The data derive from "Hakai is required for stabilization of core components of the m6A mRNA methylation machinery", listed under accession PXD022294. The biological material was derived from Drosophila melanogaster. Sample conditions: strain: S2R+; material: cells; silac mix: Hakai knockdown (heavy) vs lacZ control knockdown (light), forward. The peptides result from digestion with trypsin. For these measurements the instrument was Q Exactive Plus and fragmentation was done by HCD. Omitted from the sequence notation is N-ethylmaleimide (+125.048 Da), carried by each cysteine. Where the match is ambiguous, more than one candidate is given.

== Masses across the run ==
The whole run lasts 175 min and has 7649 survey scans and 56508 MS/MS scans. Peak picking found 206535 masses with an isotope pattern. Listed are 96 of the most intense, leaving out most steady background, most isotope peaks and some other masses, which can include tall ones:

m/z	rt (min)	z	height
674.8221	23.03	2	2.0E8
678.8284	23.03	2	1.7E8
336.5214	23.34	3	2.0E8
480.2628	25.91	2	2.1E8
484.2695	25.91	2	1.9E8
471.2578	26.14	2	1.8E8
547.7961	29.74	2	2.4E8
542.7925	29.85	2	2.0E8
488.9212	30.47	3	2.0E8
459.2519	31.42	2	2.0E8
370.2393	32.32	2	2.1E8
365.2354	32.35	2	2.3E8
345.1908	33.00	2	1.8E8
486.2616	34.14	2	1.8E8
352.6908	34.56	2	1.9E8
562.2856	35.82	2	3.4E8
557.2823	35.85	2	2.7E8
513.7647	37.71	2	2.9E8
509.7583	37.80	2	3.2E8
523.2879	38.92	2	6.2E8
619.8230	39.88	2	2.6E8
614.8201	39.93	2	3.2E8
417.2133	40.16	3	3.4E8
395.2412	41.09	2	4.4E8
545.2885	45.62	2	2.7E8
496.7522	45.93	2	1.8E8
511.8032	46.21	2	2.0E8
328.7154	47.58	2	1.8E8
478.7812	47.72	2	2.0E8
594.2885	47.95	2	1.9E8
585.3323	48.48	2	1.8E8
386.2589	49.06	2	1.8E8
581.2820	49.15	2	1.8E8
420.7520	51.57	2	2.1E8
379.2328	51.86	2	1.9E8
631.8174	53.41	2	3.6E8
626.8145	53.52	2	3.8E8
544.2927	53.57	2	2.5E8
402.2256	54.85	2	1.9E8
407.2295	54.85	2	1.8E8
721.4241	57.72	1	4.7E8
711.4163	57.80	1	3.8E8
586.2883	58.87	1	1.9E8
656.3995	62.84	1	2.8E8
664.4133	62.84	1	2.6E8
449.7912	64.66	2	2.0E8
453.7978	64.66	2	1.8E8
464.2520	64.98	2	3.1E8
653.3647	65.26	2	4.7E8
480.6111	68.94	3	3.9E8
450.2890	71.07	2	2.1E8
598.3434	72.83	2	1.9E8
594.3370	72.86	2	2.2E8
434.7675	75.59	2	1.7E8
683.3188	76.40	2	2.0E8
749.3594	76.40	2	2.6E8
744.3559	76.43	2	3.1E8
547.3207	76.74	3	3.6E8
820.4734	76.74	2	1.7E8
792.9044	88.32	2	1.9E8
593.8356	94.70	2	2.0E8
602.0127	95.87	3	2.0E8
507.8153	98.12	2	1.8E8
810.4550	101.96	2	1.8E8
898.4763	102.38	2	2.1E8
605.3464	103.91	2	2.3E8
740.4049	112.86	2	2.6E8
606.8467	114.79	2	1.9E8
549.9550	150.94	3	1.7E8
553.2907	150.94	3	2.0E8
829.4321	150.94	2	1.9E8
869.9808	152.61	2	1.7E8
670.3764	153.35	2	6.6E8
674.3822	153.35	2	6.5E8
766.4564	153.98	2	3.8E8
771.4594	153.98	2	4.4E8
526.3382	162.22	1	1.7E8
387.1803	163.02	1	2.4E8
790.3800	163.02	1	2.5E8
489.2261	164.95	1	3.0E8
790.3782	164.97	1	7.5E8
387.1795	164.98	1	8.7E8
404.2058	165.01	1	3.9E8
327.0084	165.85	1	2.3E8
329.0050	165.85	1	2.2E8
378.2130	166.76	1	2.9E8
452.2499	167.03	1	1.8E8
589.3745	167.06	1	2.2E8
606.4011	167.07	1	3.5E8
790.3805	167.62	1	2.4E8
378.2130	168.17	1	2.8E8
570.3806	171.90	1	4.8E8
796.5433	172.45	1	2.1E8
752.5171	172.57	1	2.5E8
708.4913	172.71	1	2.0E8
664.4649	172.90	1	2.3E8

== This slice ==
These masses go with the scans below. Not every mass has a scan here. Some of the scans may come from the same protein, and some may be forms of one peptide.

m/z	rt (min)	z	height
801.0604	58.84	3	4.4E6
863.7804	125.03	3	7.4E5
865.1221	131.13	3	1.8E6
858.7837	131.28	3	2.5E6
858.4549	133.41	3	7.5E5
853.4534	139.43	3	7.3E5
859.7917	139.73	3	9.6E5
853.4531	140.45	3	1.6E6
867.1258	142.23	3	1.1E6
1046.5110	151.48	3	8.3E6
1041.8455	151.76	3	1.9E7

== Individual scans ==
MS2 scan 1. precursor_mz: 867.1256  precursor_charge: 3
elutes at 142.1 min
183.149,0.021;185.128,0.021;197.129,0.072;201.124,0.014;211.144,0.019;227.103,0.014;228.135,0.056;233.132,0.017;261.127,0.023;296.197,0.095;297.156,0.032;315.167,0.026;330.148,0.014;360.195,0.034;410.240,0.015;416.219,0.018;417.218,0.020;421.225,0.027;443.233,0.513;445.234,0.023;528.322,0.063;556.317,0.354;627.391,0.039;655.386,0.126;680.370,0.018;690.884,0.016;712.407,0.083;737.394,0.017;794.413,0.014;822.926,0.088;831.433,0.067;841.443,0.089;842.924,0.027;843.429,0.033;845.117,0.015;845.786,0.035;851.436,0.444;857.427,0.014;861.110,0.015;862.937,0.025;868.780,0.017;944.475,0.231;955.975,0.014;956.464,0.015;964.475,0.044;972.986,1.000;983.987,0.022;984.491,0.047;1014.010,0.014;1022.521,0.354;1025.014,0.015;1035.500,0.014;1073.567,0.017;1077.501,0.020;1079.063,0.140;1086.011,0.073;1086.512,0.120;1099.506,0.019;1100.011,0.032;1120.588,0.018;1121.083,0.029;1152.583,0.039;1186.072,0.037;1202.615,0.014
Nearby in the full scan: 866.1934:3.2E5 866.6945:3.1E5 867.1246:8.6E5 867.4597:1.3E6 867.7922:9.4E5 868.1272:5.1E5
Top hit: [+26.0157]-LGVM[+15.9949]LVGWGGNNGSTLTAALEANRR (confidence 0.40)
From: Inositol-3-phosphate synthase (Inos, O97477), if the peptide is right
Interpreted peaks: 972.986 y19^2, 443.233 b4, 851.436 y17^2, 1022.521 y20^2, 556.317 b5, 944.475 y18^2, 1079.063 y21^2, 655.386 b6, 296.197 b3, 822.926 y16^2, 712.407 b7, 197.129 b2, 528.322 a5, 964.475 y19-NH3^2, 1152.583 y22^2, 627.391 a6, 845.786 parent-CH4SO^3, 360.195 internal VM[+15.9949]L, 843.429 y17-NH3^2 M+1, 1121.083 y22-CH4SO^2 M+1, 842.924 y17-NH3^2, 261.127 internal M[+15.9949]L, 185.128 internal AL, 417.218 internal GVM[+15.9949]L, 1120.588 y22-CH4SO^2, 680.370 y13^2, 233.132 internal M[+15.9949]L-CO, 737.394 y14^2, 861.110 parent-H2O^3, 794.413 y15^2, 1014.010 y20-NH3^2

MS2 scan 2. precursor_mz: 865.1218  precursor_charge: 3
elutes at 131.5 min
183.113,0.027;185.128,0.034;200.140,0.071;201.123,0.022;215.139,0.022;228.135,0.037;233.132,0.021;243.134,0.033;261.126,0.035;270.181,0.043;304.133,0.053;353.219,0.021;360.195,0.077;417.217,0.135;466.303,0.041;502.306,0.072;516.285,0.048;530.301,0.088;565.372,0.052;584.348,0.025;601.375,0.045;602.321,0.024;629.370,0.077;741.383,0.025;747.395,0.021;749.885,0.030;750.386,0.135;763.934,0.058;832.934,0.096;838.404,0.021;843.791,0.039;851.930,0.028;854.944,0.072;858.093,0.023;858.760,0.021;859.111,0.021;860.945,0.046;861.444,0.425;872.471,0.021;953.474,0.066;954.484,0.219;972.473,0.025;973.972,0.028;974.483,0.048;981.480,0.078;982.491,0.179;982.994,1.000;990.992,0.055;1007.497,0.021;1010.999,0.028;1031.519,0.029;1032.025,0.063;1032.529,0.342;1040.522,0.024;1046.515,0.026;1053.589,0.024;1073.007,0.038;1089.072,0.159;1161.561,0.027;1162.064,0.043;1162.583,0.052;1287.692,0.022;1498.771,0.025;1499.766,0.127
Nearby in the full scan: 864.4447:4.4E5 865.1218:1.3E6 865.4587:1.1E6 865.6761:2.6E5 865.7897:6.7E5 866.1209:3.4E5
Top hit: LGVM[+15.9949]LVGWGGNNGSTLTAALEANR[+10.0083]R[+10.0083] (confidence 0.90)
From: Inositol-3-phosphate synthase (Inos, O97477)
Interpreted peaks: 982.994 y19^2, 861.444 y17^2, 1032.529 y20^2, 954.484 y18^2, 1089.072 y21^2, 417.217 b4, 832.934 y16^2, 530.301 b5, 360.195 internal VM[+15.9949]L, 629.370 b6, 502.306 a5, 304.133 internal GVM[+15.9949], 565.372 b6-CH4SO, 1162.583 y22^2, 974.483 y19-NH3^2, 601.375 a6, 270.181 b3, 466.303 b5-CH4SO, 843.791 parent-CH4SO^3, 261.126 internal M[+15.9949]L, 185.128 y1, 243.134 internal LE, 215.139 internal TL, 872.471 b8, 233.132 internal M[+15.9949]L-CO, 747.395 y14^2, 353.219 b4-CH4SO, 859.111 parent-H2O^3

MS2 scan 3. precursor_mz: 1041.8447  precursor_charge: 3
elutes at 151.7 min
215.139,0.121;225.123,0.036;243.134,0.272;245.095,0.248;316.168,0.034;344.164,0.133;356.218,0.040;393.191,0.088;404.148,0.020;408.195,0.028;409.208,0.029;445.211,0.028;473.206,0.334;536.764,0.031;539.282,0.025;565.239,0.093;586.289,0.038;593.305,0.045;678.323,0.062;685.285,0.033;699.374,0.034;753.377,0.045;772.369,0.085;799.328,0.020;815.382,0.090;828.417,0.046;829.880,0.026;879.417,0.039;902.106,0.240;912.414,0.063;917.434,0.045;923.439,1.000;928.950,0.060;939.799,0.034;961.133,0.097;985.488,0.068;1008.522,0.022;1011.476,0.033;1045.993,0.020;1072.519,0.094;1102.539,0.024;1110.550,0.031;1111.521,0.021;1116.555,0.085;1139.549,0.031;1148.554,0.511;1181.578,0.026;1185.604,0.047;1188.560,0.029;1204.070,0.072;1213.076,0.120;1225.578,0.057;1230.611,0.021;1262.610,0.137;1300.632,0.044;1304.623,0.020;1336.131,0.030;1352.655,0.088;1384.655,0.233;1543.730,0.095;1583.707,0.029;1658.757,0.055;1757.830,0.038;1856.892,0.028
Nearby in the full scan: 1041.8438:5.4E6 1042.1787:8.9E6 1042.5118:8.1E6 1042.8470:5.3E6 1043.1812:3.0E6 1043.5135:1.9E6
Top hit: ELLPMVEPDN[+0.9840]IIVDGWDISGLHLGDAM[+15.9949]R with an M+1 precursor (confidence 0.85); ELLPMVEPDNIIVDGWDISGLHLGDAM[+15.9949]R with an M+2 precursor (confidence 0.05)
From: Inositol-3-phosphate synthase (Inos, O97477)
Interpreted peaks under the best match: 243.134 b2, 215.139 a2, 1543.730 y14, 1072.519 y10, 565.239 y5, 815.382 y7, 393.191 y3, 772.369 y14^2, 985.488 y9, 678.323 y6, 1658.757 y15, 1185.604 y11, 593.305 y11^2, 1300.632 y12, 356.218 b3, 879.417 y16^2, 1757.830 y16, 225.123 b2-H2O, 536.764 y10^2, 408.195 y7^2, 829.880 y15^2, 1008.522 y10-CH4SO

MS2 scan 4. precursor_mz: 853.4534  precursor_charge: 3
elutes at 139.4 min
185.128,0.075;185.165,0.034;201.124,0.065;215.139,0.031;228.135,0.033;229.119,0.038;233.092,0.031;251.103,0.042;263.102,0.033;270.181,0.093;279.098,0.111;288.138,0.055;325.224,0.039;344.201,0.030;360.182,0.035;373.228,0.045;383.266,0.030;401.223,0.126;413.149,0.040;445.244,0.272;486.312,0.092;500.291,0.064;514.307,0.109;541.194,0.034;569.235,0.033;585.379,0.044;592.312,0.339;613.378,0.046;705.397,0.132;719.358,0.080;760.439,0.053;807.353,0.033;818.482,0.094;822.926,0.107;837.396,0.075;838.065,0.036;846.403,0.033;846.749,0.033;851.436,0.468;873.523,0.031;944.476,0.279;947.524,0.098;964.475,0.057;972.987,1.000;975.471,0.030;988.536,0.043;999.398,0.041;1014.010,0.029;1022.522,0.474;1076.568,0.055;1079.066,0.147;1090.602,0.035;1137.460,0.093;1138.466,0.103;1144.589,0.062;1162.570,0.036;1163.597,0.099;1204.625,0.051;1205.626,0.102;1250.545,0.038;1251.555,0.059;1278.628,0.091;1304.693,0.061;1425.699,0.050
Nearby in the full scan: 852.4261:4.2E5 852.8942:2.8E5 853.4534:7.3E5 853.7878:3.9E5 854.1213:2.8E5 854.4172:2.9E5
Top hit: LGVMLVGWGGNNGSTLTAALEANRR with an M+1 precursor (confidence 0.90)
From: Inositol-3-phosphate synthase (Inos, O97477)
Interpreted peaks: 972.987 y19^2, 1022.522 y20^2, 851.436 y17^2, 944.476 y18^2, 1079.066 y21^2, 401.223 b4, 514.307 b5, 822.926 y16^2, 270.181 b3, 486.312 a5, 185.128 internal AL, 1144.589 y22^2, 964.475 y19-NH3^2, 288.138 internal GVM, 1425.699 b15-H2O, 613.378 b6, 373.228 a4, 585.379 a6, 215.139 internal TL, 344.201 internal VML, 1014.010 y20-NH3^2

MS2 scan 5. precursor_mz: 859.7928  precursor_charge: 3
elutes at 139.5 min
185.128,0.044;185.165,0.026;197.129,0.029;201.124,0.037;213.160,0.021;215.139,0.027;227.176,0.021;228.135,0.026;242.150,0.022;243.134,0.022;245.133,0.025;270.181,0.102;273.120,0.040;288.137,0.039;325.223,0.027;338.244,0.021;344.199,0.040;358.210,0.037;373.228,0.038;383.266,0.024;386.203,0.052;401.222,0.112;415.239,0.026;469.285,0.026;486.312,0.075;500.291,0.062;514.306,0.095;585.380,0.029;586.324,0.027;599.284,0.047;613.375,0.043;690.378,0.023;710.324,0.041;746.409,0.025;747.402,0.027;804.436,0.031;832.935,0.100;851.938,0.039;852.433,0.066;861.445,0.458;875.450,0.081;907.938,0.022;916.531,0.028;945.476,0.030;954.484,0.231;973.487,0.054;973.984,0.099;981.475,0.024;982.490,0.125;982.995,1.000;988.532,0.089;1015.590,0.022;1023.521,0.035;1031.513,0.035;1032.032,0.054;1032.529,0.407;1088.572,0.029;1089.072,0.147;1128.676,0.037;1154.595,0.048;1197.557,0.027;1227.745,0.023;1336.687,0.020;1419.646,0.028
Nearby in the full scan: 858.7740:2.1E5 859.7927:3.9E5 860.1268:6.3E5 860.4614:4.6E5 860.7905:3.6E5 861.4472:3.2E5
Compared with scan 2, this peptide measures about 15.99 Da lighter. Recurring here: scan 2's y1, y14^2, y16^2, y17^2, y18^2, y19^2, y20^2 and y21^2. Moved by the same mass, divided by the ion's charge: that scan's b4 to 401.222, b5 to 514.306, b6 to 613.375, y22^2 to 1154.595.
Top hit: LGVMLVGWGGNNGSTLTAALEANR[+10.0083]R[+10.0083] (confidence 0.90)
From: Inositol-3-phosphate synthase (Inos, O97477)
Interpreted peaks: 982.995 y19^2, 861.445 y17^2, 1032.529 y20^2, 954.484 y18^2, 1089.072 y21^2, 401.222 b4, 270.181 b3, 832.935 y16^2, 973.984 y19-H2O^2, 514.306 b5, 486.312 a5, 852.433 y17-H2O^2, 1154.595 y22^2, 185.128 y1, 613.375 b6, 344.199 internal VML, 288.137 internal GVM, 373.228 a4, 1023.521 y20-H2O^2, 945.476 y18-H2O^2, 585.380 a6, 197.129 internal TL-H2O, 215.139 internal TL, 747.402 y14^2, 185.165 internal LV-CO, 245.133 internal ML, 690.378 y13^2, 243.134 internal LE, 213.160 internal LV

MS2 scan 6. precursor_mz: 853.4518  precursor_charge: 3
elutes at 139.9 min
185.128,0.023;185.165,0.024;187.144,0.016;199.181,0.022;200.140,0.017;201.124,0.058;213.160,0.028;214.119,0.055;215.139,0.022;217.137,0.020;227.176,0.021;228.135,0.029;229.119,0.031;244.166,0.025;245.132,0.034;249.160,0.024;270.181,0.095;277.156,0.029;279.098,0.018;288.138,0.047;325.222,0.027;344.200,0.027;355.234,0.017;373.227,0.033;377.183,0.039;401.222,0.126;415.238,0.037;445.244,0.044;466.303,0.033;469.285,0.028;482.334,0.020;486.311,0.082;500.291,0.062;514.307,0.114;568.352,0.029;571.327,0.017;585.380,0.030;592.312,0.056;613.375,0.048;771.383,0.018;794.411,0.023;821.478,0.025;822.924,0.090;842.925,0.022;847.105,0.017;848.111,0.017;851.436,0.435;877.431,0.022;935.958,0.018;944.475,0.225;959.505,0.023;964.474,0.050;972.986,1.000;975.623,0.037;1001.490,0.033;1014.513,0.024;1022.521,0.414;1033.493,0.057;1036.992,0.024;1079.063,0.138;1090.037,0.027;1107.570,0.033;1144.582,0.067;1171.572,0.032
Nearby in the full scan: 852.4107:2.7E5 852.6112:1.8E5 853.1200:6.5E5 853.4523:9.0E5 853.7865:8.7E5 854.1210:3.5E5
Top hit: LGVMLVGWGGNNGSTLTAALEANRR with an M+1 precursor (confidence 0.90)
From: Inositol-3-phosphate synthase (Inos, O97477)
Interpreted peaks: 972.986 y19^2, 851.436 y17^2, 1022.521 y20^2, 944.475 y18^2, 1079.063 y21^2, 401.222 b4, 514.307 b5, 270.181 b3, 822.924 y16^2, 486.311 a5, 1144.582 y22^2, 964.474 y19-NH3^2, 613.375 b6, 288.138 internal GVM, 415.238 y7^2, 245.132 internal ML, 373.227 a4, 585.380 a6, 213.160 internal LV, 344.200 internal VML, 185.165 internal LV-CO, 185.128 internal AL, 794.411 y15^2, 215.139 internal TL, 842.925 y17-NH3^2, 217.137 internal ML-CO, 935.958 y18-NH3^2, 847.105 parent-H2O^3, 187.144 internal TL-CO

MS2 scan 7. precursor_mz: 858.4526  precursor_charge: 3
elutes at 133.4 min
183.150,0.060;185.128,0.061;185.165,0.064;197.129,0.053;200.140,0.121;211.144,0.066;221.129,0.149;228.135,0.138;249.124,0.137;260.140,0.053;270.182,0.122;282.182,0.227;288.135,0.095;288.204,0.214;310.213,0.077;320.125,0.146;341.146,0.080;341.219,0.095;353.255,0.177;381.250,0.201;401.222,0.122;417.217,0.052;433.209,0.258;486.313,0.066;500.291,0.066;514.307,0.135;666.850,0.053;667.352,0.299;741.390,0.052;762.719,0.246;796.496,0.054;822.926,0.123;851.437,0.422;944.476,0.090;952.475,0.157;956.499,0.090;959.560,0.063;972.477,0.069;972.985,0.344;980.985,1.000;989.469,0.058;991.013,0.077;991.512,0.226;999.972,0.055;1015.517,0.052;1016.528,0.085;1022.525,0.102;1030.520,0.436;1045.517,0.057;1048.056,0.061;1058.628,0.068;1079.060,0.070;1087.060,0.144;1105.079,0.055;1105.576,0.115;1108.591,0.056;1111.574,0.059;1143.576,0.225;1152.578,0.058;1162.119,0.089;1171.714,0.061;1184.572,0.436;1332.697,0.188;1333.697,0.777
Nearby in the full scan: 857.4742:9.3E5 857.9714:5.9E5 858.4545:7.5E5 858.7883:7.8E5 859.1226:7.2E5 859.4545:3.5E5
Top hit: LGVMLVGW[+15.9949]GGNNGSTLTAALEANRR (confidence 0.40)
From: Inositol-3-phosphate synthase (Inos, O97477), if the peptide is right
Interpreted peaks: 980.985 y19^2, 1030.520 y20^2, 851.437 y17^2, 1143.576 y22-H2O^2, 952.475 y18^2, 1087.060 y21^2, 514.307 b5, 822.926 y16^2, 270.182 b3, 401.222 b4, 288.135 internal GVM, 972.477 y19-NH3^2, 486.313 a5, 1152.578 y22^2

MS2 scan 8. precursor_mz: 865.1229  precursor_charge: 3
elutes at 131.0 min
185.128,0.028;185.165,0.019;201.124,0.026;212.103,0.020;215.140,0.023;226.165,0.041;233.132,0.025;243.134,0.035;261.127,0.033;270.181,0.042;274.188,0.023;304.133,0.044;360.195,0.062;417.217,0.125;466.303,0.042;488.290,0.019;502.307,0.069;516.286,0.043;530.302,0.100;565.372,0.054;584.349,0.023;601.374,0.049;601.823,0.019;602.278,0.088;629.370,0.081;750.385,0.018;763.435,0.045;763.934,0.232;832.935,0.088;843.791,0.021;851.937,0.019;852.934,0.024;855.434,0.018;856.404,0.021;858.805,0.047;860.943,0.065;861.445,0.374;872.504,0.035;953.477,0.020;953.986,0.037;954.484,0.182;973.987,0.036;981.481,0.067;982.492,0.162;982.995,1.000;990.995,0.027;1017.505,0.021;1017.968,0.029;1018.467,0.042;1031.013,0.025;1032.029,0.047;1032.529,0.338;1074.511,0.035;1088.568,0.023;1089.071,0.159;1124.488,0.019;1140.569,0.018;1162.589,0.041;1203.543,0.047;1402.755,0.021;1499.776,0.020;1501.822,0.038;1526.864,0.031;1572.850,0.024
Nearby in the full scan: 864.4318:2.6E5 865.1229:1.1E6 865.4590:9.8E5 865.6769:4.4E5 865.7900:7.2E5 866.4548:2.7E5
Same precursor as scan 2 and at about the same time. Shared peaks include that scan's y1, y16^2, y17^2, y18^2, y19^2, y20^2, y21^2 and y22^2.
Top hit: LGVM[+15.9949]LVGWGGNNGSTLTAALEANR[+10.0083]R[+10.0083] (confidence 0.90)
From: Inositol-3-phosphate synthase (Inos, O97477)
Interpreted peaks: 982.995 y19^2, 861.445 y17^2, 1032.529 y20^2, 954.484 y18^2, 1089.071 y21^2, 417.217 b4, 530.302 b5, 832.935 y16^2, 629.370 b6, 502.307 a5, 360.195 internal VM[+15.9949]L, 565.372 b6-CH4SO, 601.374 a6, 304.133 internal GVM[+15.9949], 466.303 b5-CH4SO, 270.181 b3, 1162.589 y22^2, 973.987 y19-H2O^2, 243.134 internal LE, 261.127 internal M[+15.9949]L, 185.128 y1, 233.132 internal M[+15.9949]L-CO, 852.934 y17-NH3^2, 215.140 internal TL, 843.791 parent-CH4SO^3

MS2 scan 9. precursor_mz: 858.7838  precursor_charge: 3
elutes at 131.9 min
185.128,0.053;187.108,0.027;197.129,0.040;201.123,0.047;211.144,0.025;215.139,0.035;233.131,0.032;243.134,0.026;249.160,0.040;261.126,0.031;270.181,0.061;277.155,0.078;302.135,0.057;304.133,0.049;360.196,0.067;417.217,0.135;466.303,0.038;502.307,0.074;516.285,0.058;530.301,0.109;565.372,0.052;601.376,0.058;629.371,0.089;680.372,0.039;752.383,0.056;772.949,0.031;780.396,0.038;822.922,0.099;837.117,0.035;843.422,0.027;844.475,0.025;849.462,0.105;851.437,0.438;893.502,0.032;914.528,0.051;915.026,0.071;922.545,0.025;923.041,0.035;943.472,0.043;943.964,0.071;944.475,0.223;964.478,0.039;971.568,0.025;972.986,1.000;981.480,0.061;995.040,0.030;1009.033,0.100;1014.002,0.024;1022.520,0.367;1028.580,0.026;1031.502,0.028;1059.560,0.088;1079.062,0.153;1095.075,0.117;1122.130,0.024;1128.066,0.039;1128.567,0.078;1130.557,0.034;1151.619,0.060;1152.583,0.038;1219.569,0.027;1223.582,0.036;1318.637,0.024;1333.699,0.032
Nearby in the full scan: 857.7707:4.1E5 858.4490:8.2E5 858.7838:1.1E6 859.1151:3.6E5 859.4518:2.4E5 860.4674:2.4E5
Top hit: LGVM[+15.9949]LVGWGGNNGSTLTAALEANRR with an M+1 precursor (confidence 0.90)
From: Inositol-3-phosphate synthase (Inos, O97477)
Interpreted peaks: 972.986 y19^2, 851.437 y17^2, 1022.520 y20^2, 944.475 y18^2, 1079.062 y21^2, 417.217 b4, 530.301 b5, 822.922 y16^2, 629.371 b6, 502.307 a5, 360.196 internal VM[+15.9949]L, 270.181 b3, 601.376 a6, 185.128 internal AL, 565.372 b6-CH4SO, 304.133 internal GVM[+15.9949], 197.129 internal TL-H2O, 964.478 y19-NH3^2, 680.372 y13^2, 466.303 b5-CH4SO, 1152.583 y22^2, 837.117 parent-CH4SO^3, 215.139 internal TL, 233.131 internal M[+15.9949]L-CO, 261.126 internal M[+15.9949]L, 243.134 internal LE, 1014.002 y20-NH3^2

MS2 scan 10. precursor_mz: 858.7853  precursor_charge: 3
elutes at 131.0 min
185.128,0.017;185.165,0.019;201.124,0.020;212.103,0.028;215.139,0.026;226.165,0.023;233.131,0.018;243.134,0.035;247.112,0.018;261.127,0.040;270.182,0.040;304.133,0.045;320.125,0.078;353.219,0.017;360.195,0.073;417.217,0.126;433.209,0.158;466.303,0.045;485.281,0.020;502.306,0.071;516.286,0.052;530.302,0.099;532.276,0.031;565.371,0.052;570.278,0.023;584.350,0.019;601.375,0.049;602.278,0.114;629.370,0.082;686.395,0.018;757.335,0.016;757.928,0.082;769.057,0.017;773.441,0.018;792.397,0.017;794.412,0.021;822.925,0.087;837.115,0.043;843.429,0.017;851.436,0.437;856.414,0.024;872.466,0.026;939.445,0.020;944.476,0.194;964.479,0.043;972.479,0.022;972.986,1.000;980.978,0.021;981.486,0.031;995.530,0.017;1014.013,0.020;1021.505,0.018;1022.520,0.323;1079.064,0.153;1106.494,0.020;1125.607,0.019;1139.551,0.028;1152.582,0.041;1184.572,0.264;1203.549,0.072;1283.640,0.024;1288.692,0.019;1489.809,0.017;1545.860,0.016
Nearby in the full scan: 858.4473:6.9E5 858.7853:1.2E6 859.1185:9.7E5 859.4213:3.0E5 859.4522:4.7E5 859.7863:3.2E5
Top hit: LGVM[+15.9949]LVGWGGNNGSTLTAALEANRR with an M+1 precursor (confidence 0.90)
From: Inositol-3-phosphate synthase (Inos, O97477)
Interpreted peaks: 972.986 y19^2, 851.436 y17^2, 1022.520 y20^2, 944.476 y18^2, 1079.064 y21^2, 417.217 b4, 530.302 b5, 822.925 y16^2, 629.370 b6, 360.195 internal VM[+15.9949]L, 502.306 a5, 565.371 b6-CH4SO, 601.375 a6, 304.133 internal GVM[+15.9949], 466.303 b5-CH4SO, 964.479 y19-NH3^2, 837.115 parent-CH4SO^3, 1152.582 y22^2, 261.127 internal M[+15.9949]L, 270.182 b3, 243.134 internal LE, 215.139 internal TL, 872.466 b8, 794.412 y15^2, 1014.013 y20-NH3^2, 247.112 internal VM[+15.9949], 233.131 internal M[+15.9949]L-CO, 686.395 b7, 185.128 internal AL, 353.219 b4-CH4SO

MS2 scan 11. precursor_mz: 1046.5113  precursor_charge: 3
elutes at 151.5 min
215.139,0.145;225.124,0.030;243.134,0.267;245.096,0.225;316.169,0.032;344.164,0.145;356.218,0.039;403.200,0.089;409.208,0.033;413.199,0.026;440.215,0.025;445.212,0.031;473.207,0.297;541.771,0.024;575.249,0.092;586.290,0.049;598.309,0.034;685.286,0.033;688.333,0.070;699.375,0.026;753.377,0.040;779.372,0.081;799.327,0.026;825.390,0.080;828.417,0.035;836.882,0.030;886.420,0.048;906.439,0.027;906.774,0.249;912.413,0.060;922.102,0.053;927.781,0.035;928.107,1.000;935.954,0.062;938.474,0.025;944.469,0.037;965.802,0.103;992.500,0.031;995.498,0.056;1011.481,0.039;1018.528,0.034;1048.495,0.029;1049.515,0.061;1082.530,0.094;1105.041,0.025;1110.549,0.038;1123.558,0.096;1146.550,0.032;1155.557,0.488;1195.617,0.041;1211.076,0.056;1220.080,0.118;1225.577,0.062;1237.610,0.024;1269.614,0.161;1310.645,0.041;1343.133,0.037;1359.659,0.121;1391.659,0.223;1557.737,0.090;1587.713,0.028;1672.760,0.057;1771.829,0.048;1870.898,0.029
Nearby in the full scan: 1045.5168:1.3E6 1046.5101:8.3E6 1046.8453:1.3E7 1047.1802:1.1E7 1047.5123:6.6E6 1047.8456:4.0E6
Top hit: ELLPM[+15.9949]VEPDNIIVDGWDISGLHLGDAM[+15.9949]R (confidence 0.85)
From: Inositol-3-phosphate synthase (Inos, O97477)
Interpreted peaks: 928.107 y25^3, 1155.557 y21^2, 473.207 internal PM[+15.9949]VE, 243.134 b2, 1391.659 y25^2, 1269.614 y23^2, 344.164 internal PM[+15.9949]V, 215.139 a2, 1359.659 y25-CH4SO^2, 1220.080 y22^2, 965.802 y26^3, 1123.558 y21-CH4SO^2, 935.954 y17^2, 1049.515 y19^2, 1211.076 y22-H2O^2, 356.218 b3, 1343.133 y24^2, 828.417 b7, 685.286 internal PM[+15.9949]VEPD, 1146.550 y21-H2O^2, 992.500 y18^2, 225.124 b2-H2O, 1870.898 y17, 699.375 b6, 440.215 internal PDNI, 1237.610 y23-CH4SO^2

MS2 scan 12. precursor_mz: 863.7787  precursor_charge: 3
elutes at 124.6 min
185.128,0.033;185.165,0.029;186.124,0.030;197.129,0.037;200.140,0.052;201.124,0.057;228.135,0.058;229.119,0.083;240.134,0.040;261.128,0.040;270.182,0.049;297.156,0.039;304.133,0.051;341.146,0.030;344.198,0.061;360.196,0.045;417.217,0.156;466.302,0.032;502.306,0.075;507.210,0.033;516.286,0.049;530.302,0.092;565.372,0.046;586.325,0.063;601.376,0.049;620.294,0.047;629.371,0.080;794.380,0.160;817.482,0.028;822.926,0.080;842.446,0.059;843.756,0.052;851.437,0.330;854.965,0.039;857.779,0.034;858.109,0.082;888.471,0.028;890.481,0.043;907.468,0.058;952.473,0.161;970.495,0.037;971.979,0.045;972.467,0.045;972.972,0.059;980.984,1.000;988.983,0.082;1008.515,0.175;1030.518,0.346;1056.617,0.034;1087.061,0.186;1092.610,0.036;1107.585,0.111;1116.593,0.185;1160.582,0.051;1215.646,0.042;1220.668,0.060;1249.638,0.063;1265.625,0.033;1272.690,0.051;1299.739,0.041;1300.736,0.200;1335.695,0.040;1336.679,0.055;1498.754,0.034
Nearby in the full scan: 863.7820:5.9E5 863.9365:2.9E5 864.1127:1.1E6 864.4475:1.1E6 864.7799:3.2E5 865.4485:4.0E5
Top hit: LGVM[+15.9949]LVGW[+15.9949]GGNNGSTLTAALEANRR (confidence 0.40)
From: Inositol-3-phosphate synthase (Inos, O97477), if the peptide is right
Interpreted peaks: 980.984 y19^2, 1030.518 y20^2, 851.437 y17^2, 1087.061 y21^2, 952.473 y18^2, 417.217 b4, 530.302 b5, 858.109 parent-NH3^3, 822.926 y16^2, 629.371 b6, 502.306 a5, 842.446 parent-CH4SO^3, 972.972 y19-NH3^2 M+1, 1160.582 y22^2, 304.133 internal GVM[+15.9949], 601.376 a6, 270.182 b3, 565.372 b6-CH4SO, 360.196 internal VM[+15.9949]L, 971.979 y19-H2O^2, 972.467 y19-NH3^2, 261.128 internal M[+15.9949]L, 857.779 parent-H2O^3, 185.128 internal AL, 466.302 b5-CH4SO, 888.471 b8

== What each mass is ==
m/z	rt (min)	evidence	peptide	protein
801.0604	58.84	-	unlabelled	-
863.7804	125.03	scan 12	LGVM[+15.9949]LVGW[+15.9949]GGNNGSTLTAALEANRR (only a guess)	Inos, if the peptide is right
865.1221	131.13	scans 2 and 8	LGVM[+15.9949]LVGWGGNNGSTLTAALEANR[+10.0083]R[+10.0083]	Inos
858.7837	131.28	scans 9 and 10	LGVM[+15.9949]LVGWGGNNGSTLTAALEANRR with an M+1 precursor	Inos
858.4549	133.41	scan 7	LGVMLVGW[+15.9949]GGNNGSTLTAALEANRR (only a guess)	Inos, if the peptide is right
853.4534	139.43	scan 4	LGVMLVGWGGNNGSTLTAALEANRR with an M+1 precursor	Inos
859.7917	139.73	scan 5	LGVMLVGWGGNNGSTLTAALEANR[+10.0083]R[+10.0083]	Inos
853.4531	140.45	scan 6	LGVMLVGWGGNNGSTLTAALEANRR with an M+1 precursor	Inos
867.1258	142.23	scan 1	[+26.0157]-LGVM[+15.9949]LVGWGGNNGSTLTAALEANRR (only a guess)	Inos, if the peptide is right
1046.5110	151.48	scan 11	ELLPM[+15.9949]VEPDNIIVDGWDISGLHLGDAM[+15.9949]R	Inos
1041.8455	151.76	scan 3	ELLPMVEPDN[+0.9840]IIVDGWDISGLHLGDAM[+15.9949]R with an M+1 precursor	Inos

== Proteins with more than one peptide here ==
- Scans 2, 3, 4, 5, 6, 8, 9, 10 and 11: 2 peptides of Inositol-3-phosphate synthase (Inos, O97477). These scans cover residues 62-86 and 128-155 of its 565 residues. Scans 1, 7 and 12 may belong here too.